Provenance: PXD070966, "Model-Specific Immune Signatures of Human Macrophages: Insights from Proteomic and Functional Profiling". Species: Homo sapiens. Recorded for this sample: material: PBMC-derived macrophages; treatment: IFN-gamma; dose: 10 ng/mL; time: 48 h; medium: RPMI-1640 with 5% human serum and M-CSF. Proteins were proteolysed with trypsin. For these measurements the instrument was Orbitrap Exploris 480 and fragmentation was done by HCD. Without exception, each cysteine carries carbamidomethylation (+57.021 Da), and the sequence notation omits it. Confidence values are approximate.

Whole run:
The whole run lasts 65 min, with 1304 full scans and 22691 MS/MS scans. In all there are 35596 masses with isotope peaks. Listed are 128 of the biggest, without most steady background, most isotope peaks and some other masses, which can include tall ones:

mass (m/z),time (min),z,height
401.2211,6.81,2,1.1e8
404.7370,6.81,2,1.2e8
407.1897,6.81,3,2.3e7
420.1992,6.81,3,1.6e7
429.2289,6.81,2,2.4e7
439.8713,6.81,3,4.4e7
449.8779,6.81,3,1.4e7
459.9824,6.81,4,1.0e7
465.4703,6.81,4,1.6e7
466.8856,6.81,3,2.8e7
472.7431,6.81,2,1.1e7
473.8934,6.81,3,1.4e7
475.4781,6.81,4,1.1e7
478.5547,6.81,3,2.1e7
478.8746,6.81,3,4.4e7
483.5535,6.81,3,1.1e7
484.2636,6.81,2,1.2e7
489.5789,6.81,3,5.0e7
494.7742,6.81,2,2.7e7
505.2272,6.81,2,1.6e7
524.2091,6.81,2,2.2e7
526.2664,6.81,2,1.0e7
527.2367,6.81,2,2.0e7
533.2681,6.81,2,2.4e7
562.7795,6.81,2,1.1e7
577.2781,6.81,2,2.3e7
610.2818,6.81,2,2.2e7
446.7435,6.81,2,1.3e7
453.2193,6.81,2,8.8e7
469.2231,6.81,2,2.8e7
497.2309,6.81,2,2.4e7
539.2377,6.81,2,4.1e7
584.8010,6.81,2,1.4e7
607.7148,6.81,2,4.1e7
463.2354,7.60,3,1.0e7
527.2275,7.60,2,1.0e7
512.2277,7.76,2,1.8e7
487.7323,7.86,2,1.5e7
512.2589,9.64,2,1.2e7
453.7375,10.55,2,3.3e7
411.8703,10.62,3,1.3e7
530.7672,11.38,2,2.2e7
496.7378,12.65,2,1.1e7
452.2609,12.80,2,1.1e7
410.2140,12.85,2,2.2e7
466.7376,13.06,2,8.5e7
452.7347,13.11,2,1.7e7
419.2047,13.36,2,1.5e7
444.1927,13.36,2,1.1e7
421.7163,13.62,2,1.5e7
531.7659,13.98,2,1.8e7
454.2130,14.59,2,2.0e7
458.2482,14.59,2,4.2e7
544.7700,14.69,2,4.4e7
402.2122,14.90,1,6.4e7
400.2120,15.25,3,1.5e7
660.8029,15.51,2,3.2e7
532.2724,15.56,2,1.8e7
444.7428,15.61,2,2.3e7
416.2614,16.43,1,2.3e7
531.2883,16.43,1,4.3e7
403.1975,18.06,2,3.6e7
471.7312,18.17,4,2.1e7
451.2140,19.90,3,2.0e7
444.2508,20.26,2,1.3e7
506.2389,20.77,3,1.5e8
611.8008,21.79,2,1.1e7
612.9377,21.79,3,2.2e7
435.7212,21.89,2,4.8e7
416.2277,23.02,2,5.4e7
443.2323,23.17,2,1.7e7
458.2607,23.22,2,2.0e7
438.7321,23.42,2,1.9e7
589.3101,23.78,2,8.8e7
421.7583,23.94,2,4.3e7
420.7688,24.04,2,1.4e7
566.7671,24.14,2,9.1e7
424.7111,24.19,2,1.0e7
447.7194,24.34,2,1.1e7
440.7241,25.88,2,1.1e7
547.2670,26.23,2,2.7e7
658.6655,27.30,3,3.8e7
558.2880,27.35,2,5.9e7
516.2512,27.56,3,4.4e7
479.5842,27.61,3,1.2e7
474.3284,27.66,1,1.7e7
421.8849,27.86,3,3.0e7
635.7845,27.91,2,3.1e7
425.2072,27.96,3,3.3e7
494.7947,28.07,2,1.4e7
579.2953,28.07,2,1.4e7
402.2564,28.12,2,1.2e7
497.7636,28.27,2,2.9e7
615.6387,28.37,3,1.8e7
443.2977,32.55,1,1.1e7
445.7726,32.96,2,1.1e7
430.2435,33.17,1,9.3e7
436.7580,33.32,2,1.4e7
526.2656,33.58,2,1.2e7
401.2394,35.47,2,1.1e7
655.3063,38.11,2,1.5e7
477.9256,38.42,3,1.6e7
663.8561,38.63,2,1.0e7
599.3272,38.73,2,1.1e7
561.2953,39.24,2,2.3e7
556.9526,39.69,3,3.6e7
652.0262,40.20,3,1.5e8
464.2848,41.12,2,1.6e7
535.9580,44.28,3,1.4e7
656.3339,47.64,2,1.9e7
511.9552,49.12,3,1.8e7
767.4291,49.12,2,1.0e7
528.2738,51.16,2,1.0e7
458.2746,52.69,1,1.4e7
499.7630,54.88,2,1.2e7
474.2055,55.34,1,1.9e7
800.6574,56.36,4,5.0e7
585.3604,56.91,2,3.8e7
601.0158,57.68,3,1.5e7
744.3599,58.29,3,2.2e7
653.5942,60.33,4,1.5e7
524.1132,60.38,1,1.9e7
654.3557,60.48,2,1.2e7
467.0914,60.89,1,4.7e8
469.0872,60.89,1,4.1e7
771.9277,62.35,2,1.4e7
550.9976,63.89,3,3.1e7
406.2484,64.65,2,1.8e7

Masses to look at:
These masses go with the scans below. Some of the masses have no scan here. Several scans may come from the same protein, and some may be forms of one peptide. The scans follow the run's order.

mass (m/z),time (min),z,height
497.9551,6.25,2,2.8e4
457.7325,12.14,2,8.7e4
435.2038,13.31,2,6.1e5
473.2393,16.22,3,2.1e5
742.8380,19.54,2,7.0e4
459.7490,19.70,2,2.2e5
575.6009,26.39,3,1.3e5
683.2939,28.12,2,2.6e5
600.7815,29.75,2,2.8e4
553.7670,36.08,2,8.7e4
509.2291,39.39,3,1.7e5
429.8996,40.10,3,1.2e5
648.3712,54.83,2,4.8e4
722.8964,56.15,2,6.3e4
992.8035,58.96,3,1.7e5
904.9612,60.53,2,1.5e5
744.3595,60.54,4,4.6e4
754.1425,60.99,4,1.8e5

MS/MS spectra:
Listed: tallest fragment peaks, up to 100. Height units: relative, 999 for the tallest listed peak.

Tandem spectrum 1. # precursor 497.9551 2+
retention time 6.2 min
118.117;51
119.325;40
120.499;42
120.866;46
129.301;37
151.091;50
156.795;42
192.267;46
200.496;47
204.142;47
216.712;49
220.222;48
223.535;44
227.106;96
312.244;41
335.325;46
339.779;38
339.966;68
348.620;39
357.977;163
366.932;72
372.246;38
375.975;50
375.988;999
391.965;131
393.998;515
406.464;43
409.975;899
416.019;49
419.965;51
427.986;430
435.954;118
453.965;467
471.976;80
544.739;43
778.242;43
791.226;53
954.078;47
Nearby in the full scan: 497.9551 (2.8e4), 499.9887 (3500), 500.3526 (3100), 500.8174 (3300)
Peak annotations: no assignments
Peptide: no peptide assigned

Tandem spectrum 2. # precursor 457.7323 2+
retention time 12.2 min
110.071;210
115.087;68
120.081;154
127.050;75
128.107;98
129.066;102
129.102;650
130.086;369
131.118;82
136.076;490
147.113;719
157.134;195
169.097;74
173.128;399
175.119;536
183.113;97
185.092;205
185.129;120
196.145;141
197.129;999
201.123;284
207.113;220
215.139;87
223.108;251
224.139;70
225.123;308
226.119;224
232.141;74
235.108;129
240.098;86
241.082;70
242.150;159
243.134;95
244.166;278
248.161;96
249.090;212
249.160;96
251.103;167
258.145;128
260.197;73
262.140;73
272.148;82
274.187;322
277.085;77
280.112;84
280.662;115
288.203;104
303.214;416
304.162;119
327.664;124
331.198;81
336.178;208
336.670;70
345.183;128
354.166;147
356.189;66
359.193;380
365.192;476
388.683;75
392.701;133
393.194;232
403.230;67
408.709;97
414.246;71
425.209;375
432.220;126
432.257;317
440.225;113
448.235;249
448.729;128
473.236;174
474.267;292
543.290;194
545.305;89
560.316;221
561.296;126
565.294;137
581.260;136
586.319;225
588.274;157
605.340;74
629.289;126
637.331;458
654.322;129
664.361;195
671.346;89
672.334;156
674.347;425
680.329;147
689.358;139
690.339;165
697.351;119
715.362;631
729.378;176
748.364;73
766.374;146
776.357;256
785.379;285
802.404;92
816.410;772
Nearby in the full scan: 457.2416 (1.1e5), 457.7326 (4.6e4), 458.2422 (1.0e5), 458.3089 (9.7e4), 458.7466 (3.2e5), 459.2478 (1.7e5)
Peak annotations: 175.12 is y1, 303.21 is y2, 432.26 is y3, 561.30 is y4, 690.34 is y5, 225.12 is b2, 354.17 is b3, 414.25 is y3-H2O, 543.29 is y4-H2O, 272.15 is y4-H2O^2, 672.33 is y5-H2O, 336.67 is y5-H2O^2, 207.11 is b2-H2O, 197.13 is a2, 448.73 is precursor-H2O^2
Peptide: (-17.03)-QLEEEKR (confidence 0.98)

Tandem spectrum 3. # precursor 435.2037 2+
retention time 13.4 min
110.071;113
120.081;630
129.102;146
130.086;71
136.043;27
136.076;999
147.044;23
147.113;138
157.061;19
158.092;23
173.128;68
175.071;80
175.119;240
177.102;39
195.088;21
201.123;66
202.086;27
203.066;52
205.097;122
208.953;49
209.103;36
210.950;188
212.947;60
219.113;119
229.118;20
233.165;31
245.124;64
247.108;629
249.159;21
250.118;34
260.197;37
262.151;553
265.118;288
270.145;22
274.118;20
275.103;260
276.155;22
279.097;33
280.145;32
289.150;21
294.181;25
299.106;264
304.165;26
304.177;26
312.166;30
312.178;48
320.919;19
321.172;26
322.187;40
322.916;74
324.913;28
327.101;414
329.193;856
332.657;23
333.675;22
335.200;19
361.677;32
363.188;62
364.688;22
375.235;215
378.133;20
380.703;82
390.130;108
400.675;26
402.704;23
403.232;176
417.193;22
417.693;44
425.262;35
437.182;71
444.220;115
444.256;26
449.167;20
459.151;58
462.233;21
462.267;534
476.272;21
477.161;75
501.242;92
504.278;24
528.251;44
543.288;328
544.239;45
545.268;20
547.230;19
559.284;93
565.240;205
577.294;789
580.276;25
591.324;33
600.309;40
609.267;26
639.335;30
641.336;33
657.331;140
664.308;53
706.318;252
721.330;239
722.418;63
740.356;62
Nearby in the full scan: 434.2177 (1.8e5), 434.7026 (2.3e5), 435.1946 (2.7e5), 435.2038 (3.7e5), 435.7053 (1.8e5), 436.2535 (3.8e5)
Peak annotations: 175.12 is y1, 262.15 is y2, 375.24 is y3, 462.27 is y4, 577.29 is y5, 289.15 is y5^2, 740.36 is y6, 158.09 is y1-NH3, 245.12 is y2-NH3, 444.26 is y4-H2O, 559.28 is y5-H2O, 280.15 is y5-H2O^2, 361.68 is y6-H2O^2, 275.10 is b2-H2O, 390.13 is b3-H2O, 477.16 is b4-H2O, 265.12 is a2, 136.08 is immonium Y
Peptide: EYDSISR (confidence 0.99)

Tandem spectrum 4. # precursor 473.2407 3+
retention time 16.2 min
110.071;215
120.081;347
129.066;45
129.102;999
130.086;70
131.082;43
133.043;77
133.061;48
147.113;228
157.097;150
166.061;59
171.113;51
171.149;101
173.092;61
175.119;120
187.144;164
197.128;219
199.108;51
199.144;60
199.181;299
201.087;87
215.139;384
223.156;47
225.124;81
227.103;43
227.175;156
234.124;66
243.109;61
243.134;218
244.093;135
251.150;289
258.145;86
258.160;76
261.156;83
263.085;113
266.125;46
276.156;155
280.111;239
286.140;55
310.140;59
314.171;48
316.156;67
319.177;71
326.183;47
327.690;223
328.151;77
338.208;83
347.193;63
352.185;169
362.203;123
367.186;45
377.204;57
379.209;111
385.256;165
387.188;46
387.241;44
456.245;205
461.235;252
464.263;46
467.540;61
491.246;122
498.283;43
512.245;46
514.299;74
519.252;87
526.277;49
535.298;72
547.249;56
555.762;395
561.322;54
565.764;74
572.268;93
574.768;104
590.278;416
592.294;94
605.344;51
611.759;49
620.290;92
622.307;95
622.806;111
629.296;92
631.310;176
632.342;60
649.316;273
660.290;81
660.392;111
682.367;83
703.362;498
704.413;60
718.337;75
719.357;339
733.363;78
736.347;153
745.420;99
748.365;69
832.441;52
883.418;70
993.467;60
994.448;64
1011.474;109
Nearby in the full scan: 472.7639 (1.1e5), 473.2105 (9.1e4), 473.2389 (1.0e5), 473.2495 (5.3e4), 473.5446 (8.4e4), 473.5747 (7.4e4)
Peak annotations: 147.11 is y1, 261.16 is y2, 131.08 is y2^2, 362.20 is y3, 491.25 is y4, 592.29 is y5, 649.32 is y6, 736.35 is y7, 883.42 is y8, 1011.47 is y9, 574.77 is y10^2, 631.31 is y11^2, 157.10 is b2, 535.30 is b5, 682.37 is b6, 130.09 is y1-NH3, 173.09 is y3-NH3^2, 316.16 is y6-H2O^2, 718.34 is y7-H2O, 993.47 is y9-H2O, 994.45 is y9-NH3, 565.76 is y10-H2O^2, 622.31 is y11-H2O^2, 129.10 is a2, 379.21 is int. LHQ, 526.28 is int. LHQF, 110.07 is immonium H, 120.08 is immonium F, 622.81 is y11-H2O^2 isotope
Peptide: GVLHQFSGTETNK (confidence 0.99)

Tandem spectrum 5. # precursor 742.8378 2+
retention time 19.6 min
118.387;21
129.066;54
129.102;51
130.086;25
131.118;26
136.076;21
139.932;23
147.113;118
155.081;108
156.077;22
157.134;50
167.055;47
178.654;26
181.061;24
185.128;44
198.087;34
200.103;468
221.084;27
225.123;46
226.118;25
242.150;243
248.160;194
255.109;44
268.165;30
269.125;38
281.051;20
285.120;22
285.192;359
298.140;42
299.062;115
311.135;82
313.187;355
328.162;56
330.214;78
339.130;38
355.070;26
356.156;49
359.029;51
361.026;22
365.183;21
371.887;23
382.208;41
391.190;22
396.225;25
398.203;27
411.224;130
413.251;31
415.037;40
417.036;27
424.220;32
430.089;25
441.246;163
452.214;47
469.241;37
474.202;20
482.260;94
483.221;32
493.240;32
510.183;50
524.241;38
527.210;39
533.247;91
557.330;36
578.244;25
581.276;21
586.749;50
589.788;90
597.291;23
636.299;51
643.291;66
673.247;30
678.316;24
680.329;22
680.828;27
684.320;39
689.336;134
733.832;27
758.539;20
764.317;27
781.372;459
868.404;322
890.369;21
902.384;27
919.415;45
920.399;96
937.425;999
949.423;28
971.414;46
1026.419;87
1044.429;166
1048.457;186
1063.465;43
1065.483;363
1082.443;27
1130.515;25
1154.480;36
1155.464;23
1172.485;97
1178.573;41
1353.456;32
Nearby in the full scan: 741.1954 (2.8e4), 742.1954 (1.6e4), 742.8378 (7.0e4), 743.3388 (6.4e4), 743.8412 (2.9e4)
Peak annotations: no assignments
Peptide: unassigned

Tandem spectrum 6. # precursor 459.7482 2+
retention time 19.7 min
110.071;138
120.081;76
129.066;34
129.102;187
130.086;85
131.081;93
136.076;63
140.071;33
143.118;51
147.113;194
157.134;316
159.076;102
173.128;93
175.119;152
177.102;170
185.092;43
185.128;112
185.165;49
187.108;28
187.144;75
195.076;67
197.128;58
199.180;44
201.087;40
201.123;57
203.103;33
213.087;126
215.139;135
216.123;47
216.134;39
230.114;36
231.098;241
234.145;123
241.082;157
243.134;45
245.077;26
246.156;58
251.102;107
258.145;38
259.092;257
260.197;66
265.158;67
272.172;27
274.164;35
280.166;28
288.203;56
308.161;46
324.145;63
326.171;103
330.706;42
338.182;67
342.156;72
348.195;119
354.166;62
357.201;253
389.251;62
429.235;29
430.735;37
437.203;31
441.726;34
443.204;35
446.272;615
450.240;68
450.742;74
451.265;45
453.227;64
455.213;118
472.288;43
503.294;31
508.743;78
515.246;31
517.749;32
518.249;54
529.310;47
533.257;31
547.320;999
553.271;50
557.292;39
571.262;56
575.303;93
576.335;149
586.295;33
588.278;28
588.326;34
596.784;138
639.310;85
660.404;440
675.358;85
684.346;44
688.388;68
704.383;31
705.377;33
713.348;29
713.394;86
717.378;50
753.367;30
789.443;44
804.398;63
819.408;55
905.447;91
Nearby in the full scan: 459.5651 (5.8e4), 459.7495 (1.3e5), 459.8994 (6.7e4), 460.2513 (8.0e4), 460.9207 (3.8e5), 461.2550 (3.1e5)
Peak annotations: 175.12 is y1, 288.20 is y2, 389.25 is y3, 446.27 is y4, 547.32 is y5, 274.16 is y5^2, 660.40 is y6, 330.71 is y6^2, 789.44 is y7, 259.09 is b2, 529.31 is y5-H2O, 265.16 is y5-H2O^2, 241.08 is b2-H2O, 354.17 is b3-H2O, 455.21 is b4-H2O, 231.10 is a2, 450.74 is precursor-H2O^2
Peptide: EEITGTLR (confidence 0.99)
Probably co-isolated: ALSAETESHIYR, charge 3, m/z 459.57; its peaks: 185.13 is b2, 338.18 is y2, 451.27 is y3, 588.33 is y4, 675.36 is y5, 804.40 is y6, 905.45 is y7

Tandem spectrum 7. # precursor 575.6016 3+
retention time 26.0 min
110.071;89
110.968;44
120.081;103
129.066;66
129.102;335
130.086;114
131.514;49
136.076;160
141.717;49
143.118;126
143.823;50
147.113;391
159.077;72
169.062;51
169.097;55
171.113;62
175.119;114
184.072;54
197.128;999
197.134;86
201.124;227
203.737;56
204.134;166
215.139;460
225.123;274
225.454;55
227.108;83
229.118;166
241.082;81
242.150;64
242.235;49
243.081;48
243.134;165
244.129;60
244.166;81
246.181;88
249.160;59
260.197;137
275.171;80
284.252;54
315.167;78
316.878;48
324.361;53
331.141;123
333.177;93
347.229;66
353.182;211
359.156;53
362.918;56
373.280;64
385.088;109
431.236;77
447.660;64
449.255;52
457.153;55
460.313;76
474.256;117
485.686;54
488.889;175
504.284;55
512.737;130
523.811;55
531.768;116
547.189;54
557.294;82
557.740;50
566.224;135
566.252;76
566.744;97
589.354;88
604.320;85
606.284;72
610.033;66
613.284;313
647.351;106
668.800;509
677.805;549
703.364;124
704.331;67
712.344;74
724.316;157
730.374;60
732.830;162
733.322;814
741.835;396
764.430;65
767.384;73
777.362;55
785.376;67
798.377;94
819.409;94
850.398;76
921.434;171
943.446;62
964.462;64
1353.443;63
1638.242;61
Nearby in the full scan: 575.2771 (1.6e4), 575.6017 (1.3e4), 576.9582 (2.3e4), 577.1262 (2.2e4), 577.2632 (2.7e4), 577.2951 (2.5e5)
Peak annotations: 147.11 is y1, 260.20 is y2, 373.28 is y3, 460.31 is y4, 589.35 is y5, 819.41 is y7, 474.26 is y8^2, 531.77 is y9^2, 613.28 is y10^2, 677.81 is y11^2, 741.84 is y12^2, 798.38 is y13^2, 243.13 is b2, 129.10 is y1-H2O, 130.09 is y1-NH3, 668.80 is y11-H2O^2, 732.83 is y12-H2O^2, 733.32 is y12-NH3^2, 225.12 is b2-H2O, 353.18 is b3-H2O, 215.14 is a2, 201.12 is int. SL, 242.15 is int. LQ, 244.13 is int. DK, 359.16 is int. DKD
Peptide: ELQEM(+31.99)DKDDESLIK (confidence 0.90)

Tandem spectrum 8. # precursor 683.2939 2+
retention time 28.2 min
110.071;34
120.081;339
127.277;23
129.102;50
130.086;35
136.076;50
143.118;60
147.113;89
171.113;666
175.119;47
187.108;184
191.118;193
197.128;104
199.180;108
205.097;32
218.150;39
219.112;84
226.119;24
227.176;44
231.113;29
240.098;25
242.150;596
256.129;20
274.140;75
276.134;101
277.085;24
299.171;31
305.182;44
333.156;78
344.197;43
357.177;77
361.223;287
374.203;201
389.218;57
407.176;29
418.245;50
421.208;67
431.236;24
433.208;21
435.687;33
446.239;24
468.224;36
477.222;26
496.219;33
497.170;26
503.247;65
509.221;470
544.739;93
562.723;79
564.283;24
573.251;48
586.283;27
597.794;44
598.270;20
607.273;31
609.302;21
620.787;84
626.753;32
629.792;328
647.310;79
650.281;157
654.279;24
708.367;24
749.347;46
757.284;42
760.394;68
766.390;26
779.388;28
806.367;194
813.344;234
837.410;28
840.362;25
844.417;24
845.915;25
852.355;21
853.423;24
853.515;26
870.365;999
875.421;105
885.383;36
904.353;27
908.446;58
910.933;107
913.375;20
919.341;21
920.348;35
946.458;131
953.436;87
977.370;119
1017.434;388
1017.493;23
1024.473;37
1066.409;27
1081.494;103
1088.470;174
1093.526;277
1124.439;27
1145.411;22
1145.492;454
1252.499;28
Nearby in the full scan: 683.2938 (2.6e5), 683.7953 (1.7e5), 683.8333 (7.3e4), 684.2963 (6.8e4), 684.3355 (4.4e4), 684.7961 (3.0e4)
Peak annotations: 147.11 is y1, 218.15 is y2, 305.18 is y3, 757.28 is y6, 920.35 is y7, 977.37 is y8, 1124.44 is y9, 562.72 is y9^2, 1252.50 is y11, 626.75 is y11^2, 171.11 is b2, 242.15 is b3, 389.22 is b4, 446.24 is b5, 609.30 is b6, 129.10 is y1-H2O, 130.09 is y1-NH3, 143.12 is a2, 361.22 is a4, 418.25 is a5, 276.13 is int. GAF, 333.16 is int. GAFG, 120.08 is immonium F, 136.08 is immonium Y
Peptide: IGAFGYM(+31.99)ECSAK (confidence 0.90)

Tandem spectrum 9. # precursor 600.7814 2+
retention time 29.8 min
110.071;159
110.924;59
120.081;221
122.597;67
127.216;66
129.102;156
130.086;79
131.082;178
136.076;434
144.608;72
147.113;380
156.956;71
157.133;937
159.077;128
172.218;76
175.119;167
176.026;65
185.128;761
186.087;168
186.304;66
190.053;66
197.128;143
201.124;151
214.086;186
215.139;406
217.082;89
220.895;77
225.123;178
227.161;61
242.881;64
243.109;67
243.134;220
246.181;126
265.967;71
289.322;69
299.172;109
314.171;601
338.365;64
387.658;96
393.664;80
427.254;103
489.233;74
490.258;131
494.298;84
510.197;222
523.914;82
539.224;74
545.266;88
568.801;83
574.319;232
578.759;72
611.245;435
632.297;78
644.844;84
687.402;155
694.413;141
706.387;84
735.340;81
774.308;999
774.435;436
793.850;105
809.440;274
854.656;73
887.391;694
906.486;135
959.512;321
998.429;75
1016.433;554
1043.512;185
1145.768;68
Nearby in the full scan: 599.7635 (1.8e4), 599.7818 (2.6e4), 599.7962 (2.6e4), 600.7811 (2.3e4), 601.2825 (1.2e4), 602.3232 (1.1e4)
Peak annotations: 175.12 is y1, 510.20 is y4, 611.25 is y5, 774.31 is y6, 387.66 is y6^2, 887.39 is y7, 1016.43 is y8, 185.13 is b2, 314.17 is b3, 427.25 is b4, 998.43 is y8-H2O, 157.13 is a2, 215.14 is int. IE-CO, 217.08 is int. TD, 225.12 is int. IE-H2O, 243.13 is int. IE, 136.08 is immonium Y
Peptide: AIEIYTDM(+31.99)GR (confidence 0.85); else none of these (confidence 0.15)

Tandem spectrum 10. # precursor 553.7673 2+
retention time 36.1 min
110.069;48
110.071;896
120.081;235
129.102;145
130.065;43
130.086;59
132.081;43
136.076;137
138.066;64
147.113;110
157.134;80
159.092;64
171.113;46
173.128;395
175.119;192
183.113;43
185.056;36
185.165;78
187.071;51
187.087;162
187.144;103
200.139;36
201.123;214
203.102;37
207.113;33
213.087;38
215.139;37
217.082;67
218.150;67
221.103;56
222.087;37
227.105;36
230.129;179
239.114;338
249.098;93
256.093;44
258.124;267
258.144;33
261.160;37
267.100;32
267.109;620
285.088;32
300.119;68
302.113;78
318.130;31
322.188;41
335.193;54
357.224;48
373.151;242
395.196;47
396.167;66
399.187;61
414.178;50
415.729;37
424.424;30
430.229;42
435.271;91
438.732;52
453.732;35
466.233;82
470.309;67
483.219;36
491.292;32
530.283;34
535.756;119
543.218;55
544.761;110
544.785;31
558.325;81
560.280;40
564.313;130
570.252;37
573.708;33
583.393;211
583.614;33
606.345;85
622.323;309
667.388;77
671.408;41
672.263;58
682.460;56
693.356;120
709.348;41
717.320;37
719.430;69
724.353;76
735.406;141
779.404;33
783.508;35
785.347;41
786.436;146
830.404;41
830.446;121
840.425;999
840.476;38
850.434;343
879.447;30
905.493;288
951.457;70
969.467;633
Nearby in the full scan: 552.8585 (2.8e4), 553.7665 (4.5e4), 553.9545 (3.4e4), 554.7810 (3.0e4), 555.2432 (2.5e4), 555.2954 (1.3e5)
Peak annotations: 175.12 is y1, 322.19 is y2, 435.27 is y3, 564.31 is y4, 693.36 is y5, 840.43 is y6, 969.47 is y7, 267.11 is b2, 414.18 is b3, 543.22 is b4, 672.26 is b5, 785.35 is b6, 951.46 is y7-H2O, 249.10 is b2-H2O, 396.17 is b3-H2O, 239.11 is a2, 544.76 is precursor-H2O^2, 261.16 is int. LF, 110.07 is immonium H, 120.08 is immonium F
Peptide: HEFEELFR (confidence 0.99)
Probably co-isolated: AWDIGVATM(+15.99)K, charge 2, m/z 554.28; its peaks: 147.11 is y1, 258.12 is b2, 373.15 is b3, 395.20 is y3, 466.23 is y4, 622.32 is y6, 735.41 is y7, 850.43 is y8

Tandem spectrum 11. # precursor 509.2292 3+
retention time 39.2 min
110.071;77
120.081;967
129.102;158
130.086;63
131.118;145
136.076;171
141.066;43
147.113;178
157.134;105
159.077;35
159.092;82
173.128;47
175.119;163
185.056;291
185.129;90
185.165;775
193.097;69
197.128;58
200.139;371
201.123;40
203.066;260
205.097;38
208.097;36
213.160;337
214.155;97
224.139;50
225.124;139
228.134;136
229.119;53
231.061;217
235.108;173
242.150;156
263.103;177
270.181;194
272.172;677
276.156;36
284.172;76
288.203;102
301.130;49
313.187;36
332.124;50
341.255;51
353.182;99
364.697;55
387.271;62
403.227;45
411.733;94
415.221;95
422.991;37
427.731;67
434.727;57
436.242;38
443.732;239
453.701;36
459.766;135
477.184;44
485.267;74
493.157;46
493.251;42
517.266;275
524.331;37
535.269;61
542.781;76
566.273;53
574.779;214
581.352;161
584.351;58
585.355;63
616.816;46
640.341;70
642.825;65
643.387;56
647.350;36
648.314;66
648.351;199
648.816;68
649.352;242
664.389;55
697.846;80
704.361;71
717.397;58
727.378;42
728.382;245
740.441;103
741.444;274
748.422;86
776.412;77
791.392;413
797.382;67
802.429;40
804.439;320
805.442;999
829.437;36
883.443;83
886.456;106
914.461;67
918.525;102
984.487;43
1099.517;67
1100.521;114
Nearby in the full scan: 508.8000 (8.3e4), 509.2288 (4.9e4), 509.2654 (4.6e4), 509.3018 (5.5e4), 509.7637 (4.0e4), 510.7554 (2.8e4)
Peak annotations: 175.12 is y1, 288.20 is y2, 387.27 is y3, 524.33 is y4, 581.35 is y5, 728.38 is y6, 364.70 is y6^2, 829.44 is y7, 415.22 is y7^2, 886.46 is y8, 443.73 is y8^2, 517.27 is y9^2, 574.78 is y10^2, 648.31 is y11^2, 231.06 is b2, 493.16 is b4, 664.39 is y6-CH4SO, 411.73 is y8-CH4SO^2, 434.73 is y8-H2O^2, 485.27 is y9-CH4SO^2, 542.78 is y10-CH4SO^2, 203.07 is a2, 110.07 is immonium H, 120.08 is immonium F, 648.82 is y11^2 isotope
Peptide: DDFDFGTM(+15.99)GHVIR (confidence 0.99)
Probably co-isolated: LQALDTGWNELHK, charge 3, m/z 508.93; its peaks: 147.11 is y1, 242.15 is b2, 284.17 is y2, 313.19 is b3, 640.34 is y5, 883.44 is y7, 984.49 is y8, 1099.52 is y9

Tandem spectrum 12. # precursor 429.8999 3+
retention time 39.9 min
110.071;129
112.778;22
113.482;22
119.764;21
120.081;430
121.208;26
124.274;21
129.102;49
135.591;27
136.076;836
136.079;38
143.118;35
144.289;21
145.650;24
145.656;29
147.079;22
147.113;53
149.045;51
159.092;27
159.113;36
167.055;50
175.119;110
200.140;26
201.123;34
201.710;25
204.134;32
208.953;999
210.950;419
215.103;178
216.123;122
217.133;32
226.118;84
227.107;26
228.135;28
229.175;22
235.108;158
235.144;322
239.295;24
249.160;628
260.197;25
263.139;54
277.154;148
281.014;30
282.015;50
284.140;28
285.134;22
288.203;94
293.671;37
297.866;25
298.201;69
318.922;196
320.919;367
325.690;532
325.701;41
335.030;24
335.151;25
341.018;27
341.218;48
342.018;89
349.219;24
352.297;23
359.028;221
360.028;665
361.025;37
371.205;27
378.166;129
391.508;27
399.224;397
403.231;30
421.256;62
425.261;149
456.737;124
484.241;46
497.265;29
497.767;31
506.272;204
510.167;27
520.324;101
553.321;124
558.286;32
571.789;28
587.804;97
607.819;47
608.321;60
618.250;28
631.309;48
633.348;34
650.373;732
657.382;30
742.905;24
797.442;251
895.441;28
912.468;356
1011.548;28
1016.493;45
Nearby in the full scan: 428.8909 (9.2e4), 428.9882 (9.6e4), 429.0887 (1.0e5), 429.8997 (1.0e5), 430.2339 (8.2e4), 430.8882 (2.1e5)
Peak annotations: 175.12 is y1, 288.20 is y2, 425.26 is y3, 553.32 is y4, 650.37 is y5, 325.69 is y5^2, 797.44 is y6, 399.22 is y6^2, 912.47 is y7, 456.74 is y7^2, 506.27 is y8^2, 587.80 is y9^2, 277.15 is b2, 633.35 is y5-NH3, 895.44 is y7-NH3, 497.27 is y8-H2O^2, 249.16 is a2, 215.10 is int. VD, 226.12 is int. PQ, 235.14 is int. YV-CO, 263.14 is int. YV, 378.17 is int. YVD, 110.07 is immonium H, 120.08 is immonium F, 136.08 is immonium Y, 497.77 is y8-H2O^2 isotope
Peptide: LYVDFPQHLR (confidence 0.99)

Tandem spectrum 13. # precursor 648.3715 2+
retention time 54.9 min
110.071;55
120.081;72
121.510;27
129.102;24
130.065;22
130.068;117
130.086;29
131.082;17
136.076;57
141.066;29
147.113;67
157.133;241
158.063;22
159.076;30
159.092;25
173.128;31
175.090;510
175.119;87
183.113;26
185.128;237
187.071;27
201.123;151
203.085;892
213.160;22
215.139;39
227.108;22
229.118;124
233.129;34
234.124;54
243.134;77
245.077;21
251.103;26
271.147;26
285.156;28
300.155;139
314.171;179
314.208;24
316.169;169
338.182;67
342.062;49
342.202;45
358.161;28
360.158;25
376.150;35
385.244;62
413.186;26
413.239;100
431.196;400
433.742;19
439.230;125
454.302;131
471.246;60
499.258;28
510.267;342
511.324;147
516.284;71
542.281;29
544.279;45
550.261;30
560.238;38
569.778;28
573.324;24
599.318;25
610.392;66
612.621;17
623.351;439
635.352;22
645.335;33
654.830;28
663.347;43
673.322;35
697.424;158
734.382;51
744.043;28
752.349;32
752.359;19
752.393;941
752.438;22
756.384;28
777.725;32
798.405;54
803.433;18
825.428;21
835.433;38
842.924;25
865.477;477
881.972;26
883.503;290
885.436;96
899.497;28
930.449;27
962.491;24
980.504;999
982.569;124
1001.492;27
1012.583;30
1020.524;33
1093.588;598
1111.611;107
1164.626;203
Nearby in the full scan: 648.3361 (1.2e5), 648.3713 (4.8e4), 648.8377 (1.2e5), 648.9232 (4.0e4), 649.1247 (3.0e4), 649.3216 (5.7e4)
Peak annotations: 147.11 is y1, 454.30 is y4, 511.32 is y5, 610.39 is y6, 697.42 is y7, 883.50 is y8, 982.57 is y9, 1111.61 is y10, 185.13 is b2, 314.17 is b3, 413.24 is b4, 599.32 is b5, 129.10 is y1-H2O, 130.09 is y1-NH3, 433.74 is y8-NH3^2, 157.13 is a2, 385.24 is a4, 342.20 is int. LEV, 159.09 is immonium W
Peptide: ALEVWSVGPPLK (confidence 0.99)

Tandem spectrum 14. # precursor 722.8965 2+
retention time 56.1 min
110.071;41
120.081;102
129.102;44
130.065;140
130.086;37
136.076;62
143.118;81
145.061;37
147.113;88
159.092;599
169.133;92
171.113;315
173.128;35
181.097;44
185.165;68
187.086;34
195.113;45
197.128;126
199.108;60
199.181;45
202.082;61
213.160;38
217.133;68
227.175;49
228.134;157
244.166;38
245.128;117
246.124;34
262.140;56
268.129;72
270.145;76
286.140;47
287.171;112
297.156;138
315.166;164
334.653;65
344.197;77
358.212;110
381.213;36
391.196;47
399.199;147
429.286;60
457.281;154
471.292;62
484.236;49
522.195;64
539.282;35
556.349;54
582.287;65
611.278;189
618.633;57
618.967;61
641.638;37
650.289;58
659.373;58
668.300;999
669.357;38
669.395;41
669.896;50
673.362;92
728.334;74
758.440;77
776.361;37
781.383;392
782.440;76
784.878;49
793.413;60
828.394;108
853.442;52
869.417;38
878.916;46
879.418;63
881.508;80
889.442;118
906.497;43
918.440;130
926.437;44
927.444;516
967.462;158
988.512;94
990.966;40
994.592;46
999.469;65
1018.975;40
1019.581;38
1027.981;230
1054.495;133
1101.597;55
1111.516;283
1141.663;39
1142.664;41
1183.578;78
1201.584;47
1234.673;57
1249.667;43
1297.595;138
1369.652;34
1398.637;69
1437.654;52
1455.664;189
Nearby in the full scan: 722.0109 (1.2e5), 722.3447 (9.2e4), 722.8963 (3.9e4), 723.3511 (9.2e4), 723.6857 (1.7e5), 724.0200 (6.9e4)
Peak annotations: no assignments
Peptide: no confident match

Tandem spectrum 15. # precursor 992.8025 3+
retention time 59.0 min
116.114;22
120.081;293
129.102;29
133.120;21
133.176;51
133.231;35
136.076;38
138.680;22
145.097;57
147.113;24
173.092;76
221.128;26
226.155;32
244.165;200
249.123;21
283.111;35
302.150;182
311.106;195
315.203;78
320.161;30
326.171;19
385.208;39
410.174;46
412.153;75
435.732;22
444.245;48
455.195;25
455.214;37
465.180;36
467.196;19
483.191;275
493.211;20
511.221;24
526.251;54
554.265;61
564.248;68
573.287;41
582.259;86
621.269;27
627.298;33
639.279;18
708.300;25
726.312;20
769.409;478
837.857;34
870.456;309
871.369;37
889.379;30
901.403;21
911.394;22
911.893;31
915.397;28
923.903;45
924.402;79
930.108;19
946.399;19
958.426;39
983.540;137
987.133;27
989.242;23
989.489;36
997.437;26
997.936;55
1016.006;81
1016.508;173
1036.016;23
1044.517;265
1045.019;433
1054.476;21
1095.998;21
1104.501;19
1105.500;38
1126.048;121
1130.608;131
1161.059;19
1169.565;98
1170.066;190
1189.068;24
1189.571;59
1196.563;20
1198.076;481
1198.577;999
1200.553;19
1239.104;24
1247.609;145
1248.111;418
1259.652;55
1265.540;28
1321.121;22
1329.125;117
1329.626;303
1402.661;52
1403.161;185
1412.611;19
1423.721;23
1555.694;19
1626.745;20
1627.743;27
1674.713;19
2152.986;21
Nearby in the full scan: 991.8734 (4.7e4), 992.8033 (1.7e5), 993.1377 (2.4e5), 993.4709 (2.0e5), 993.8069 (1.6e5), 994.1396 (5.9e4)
Peak annotations: 147.11 is y1, 244.17 is y2, 315.20 is y3, 444.25 is y4, 573.29 is y5, 769.41 is y7, 385.21 is y7^2, 870.46 is y8, 435.73 is y8^2, 983.54 is y9, 1130.61 is y10, 1259.65 is y11, 1016.01 is y17^2, 1044.52 is y18^2, 1126.05 is y19^2, 1169.57 is y20^2, 1198.08 is y21^2, 1247.61 is y22^2, 1329.13 is y23^2, 1402.66 is y24^2, 173.09 is b2, 320.16 is b3, 483.19 is b4, 582.26 is b5, 639.28 is b6, 726.31 is b7, 889.38 is b8, 946.40 is b9, 923.90 is b16^2, 997.44 is b17^2, 1104.50 is b19^2, 129.10 is y1-H2O, 226.16 is y2-H2O, 1161.06 is y20-NH3^2, 1189.07 is y21-H2O^2, 1189.57 is y21-NH3^2, 1239.10 is y22-NH3^2, 302.15 is b3-H2O, 465.18 is b4-H2O, 564.25 is b5-H2O, 621.27 is b6-H2O, 708.30 is b7-H2O, 871.37 is b8-H2O, 1096.00 is b19-NH3^2, 145.10 is a2, 455.20 is a4, 554.27 is a5, 987.13 is precursor-NH3^3, 221.13 is int. TF-CO, 249.12 is int. TF, 283.11 is int. FM(+31.99)-CO, 311.11 is int. FM(+31.99), 326.17 is int. PVE, 410.17 is int. FM(+31.99)V, 412.15 is int. TFM(+31.99), 455.21 is int. PVEE, 467.20 is int. FM(+31.99)VG, 511.22 is int. TFM(+31.99)V, 526.25 is int. PVEEA, 120.08 is immonium F, 136.08 is immonium Y, 924.40 is b16^2 isotope, 997.94 is b17^2 isotope, 1016.51 is y17^2 isotope, 1045.02 is y18^2 isotope, 1170.07 is y20^2 isotope, 1198.58 is y21^2 isotope, 1248.11 is y22^2 isotope, 1329.63 is y23^2 isotope
Peptide: ATFM(+31.99)VGSYGPRPEEYEFLTPVEEAPK (confidence 0.90)

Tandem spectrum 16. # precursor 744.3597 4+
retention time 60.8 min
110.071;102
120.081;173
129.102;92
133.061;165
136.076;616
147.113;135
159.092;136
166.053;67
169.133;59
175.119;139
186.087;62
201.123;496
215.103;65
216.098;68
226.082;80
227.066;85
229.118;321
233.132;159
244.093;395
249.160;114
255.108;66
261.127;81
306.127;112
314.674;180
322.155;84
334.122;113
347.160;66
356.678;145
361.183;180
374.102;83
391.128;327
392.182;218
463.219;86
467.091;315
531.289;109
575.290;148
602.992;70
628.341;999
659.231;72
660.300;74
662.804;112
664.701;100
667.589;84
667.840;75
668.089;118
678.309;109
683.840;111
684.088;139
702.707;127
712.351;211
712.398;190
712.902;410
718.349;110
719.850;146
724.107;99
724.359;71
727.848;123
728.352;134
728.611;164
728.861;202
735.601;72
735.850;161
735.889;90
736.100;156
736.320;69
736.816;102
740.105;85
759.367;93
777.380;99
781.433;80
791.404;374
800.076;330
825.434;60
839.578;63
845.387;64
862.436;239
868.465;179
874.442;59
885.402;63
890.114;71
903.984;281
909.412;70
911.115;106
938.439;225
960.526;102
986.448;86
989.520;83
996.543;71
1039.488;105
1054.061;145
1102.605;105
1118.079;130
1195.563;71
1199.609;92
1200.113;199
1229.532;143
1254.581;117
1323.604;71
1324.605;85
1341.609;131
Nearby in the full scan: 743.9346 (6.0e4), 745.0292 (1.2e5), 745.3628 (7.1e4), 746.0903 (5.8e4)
Peak annotations: 175.12 is y1, 575.29 is y6, 712.35 is y7, 356.68 is y7^2, 825.43 is y8, 712.90 is y13^2, 781.43 is y14^2, 868.47 is y16^2, 903.98 is y17^2, 602.99 is y17^3, 960.53 is y18^2, 702.71 is y20^3, 1118.08 is y21^2, 1199.61 is y22^2, 800.08 is y22^3, 911.12 is y24^3, 244.09 is b2, 391.13 is b3, 226.08 is b2-H2O, 227.07 is b2-NH3, 374.10 is b3-NH3, 1341.61 is b24-NH3^2, 216.10 is a2, 740.11 is precursor-NH3^4, 110.07 is immonium H, 136.08 is immonium Y, 159.09 is immonium W, 1200.11 is y22^2 isotope
Peptide: DQM(+15.99)WYEDALASSHPIILYLHGNAGTR (confidence 0.99)

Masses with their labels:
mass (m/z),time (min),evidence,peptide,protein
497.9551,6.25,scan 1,unknown,-
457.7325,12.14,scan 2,(-17.03)-QLEEEKR,CLIP1 (or a close relative)
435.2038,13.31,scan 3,EYDSISR,NAPA
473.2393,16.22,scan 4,GVLHQFSGTETNK,AK4
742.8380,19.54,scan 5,unknown,-
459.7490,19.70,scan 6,EEITGTLR,TLN1
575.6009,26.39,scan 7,ELQEM(+31.99)DKDDESLIK,ARHGDIB
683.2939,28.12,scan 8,IGAFGYM(+31.99)ECSAK,RHOA
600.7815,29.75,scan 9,AIEIYTDM(+31.99)GR,NAPA
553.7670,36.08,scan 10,HEFEELFR,UBA7
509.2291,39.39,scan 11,DDFDFGTM(+15.99)GHVIR,NNT
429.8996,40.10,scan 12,LYVDFPQHLR,STAT6
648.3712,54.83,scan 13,ALEVWSVGPPLK,UBA7
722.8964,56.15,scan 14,unknown,-
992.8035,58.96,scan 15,ATFM(+31.99)VGSYGPRPEEYEFLTPVEEAPK,ARHGDIB
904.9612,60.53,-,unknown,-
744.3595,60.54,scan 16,DQM(+15.99)WYEDALASSHPIILYLHGNAGTR,ABHD12
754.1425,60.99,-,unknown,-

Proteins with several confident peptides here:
- Scans 3 and 9: 2 peptides of Alpha-soluble NSF attachment protein (NAPA, P54920). These scans cover residues 107-116 and 265-271 of its 295 residues.
- Scans 7 and 15: 2 peptides of Rho GDP-dissociation inhibitor 2 (ARHGDIB, P52566). These scans cover residues 34-47 and 139-164 of its 201 residues.
- Scans 10 and 13: 2 peptides of Ubiquitin-like modifier-activating enzyme 7 (UBA7, P41226). These scans cover residues 617-624 and 793-804 of its 1012 residues.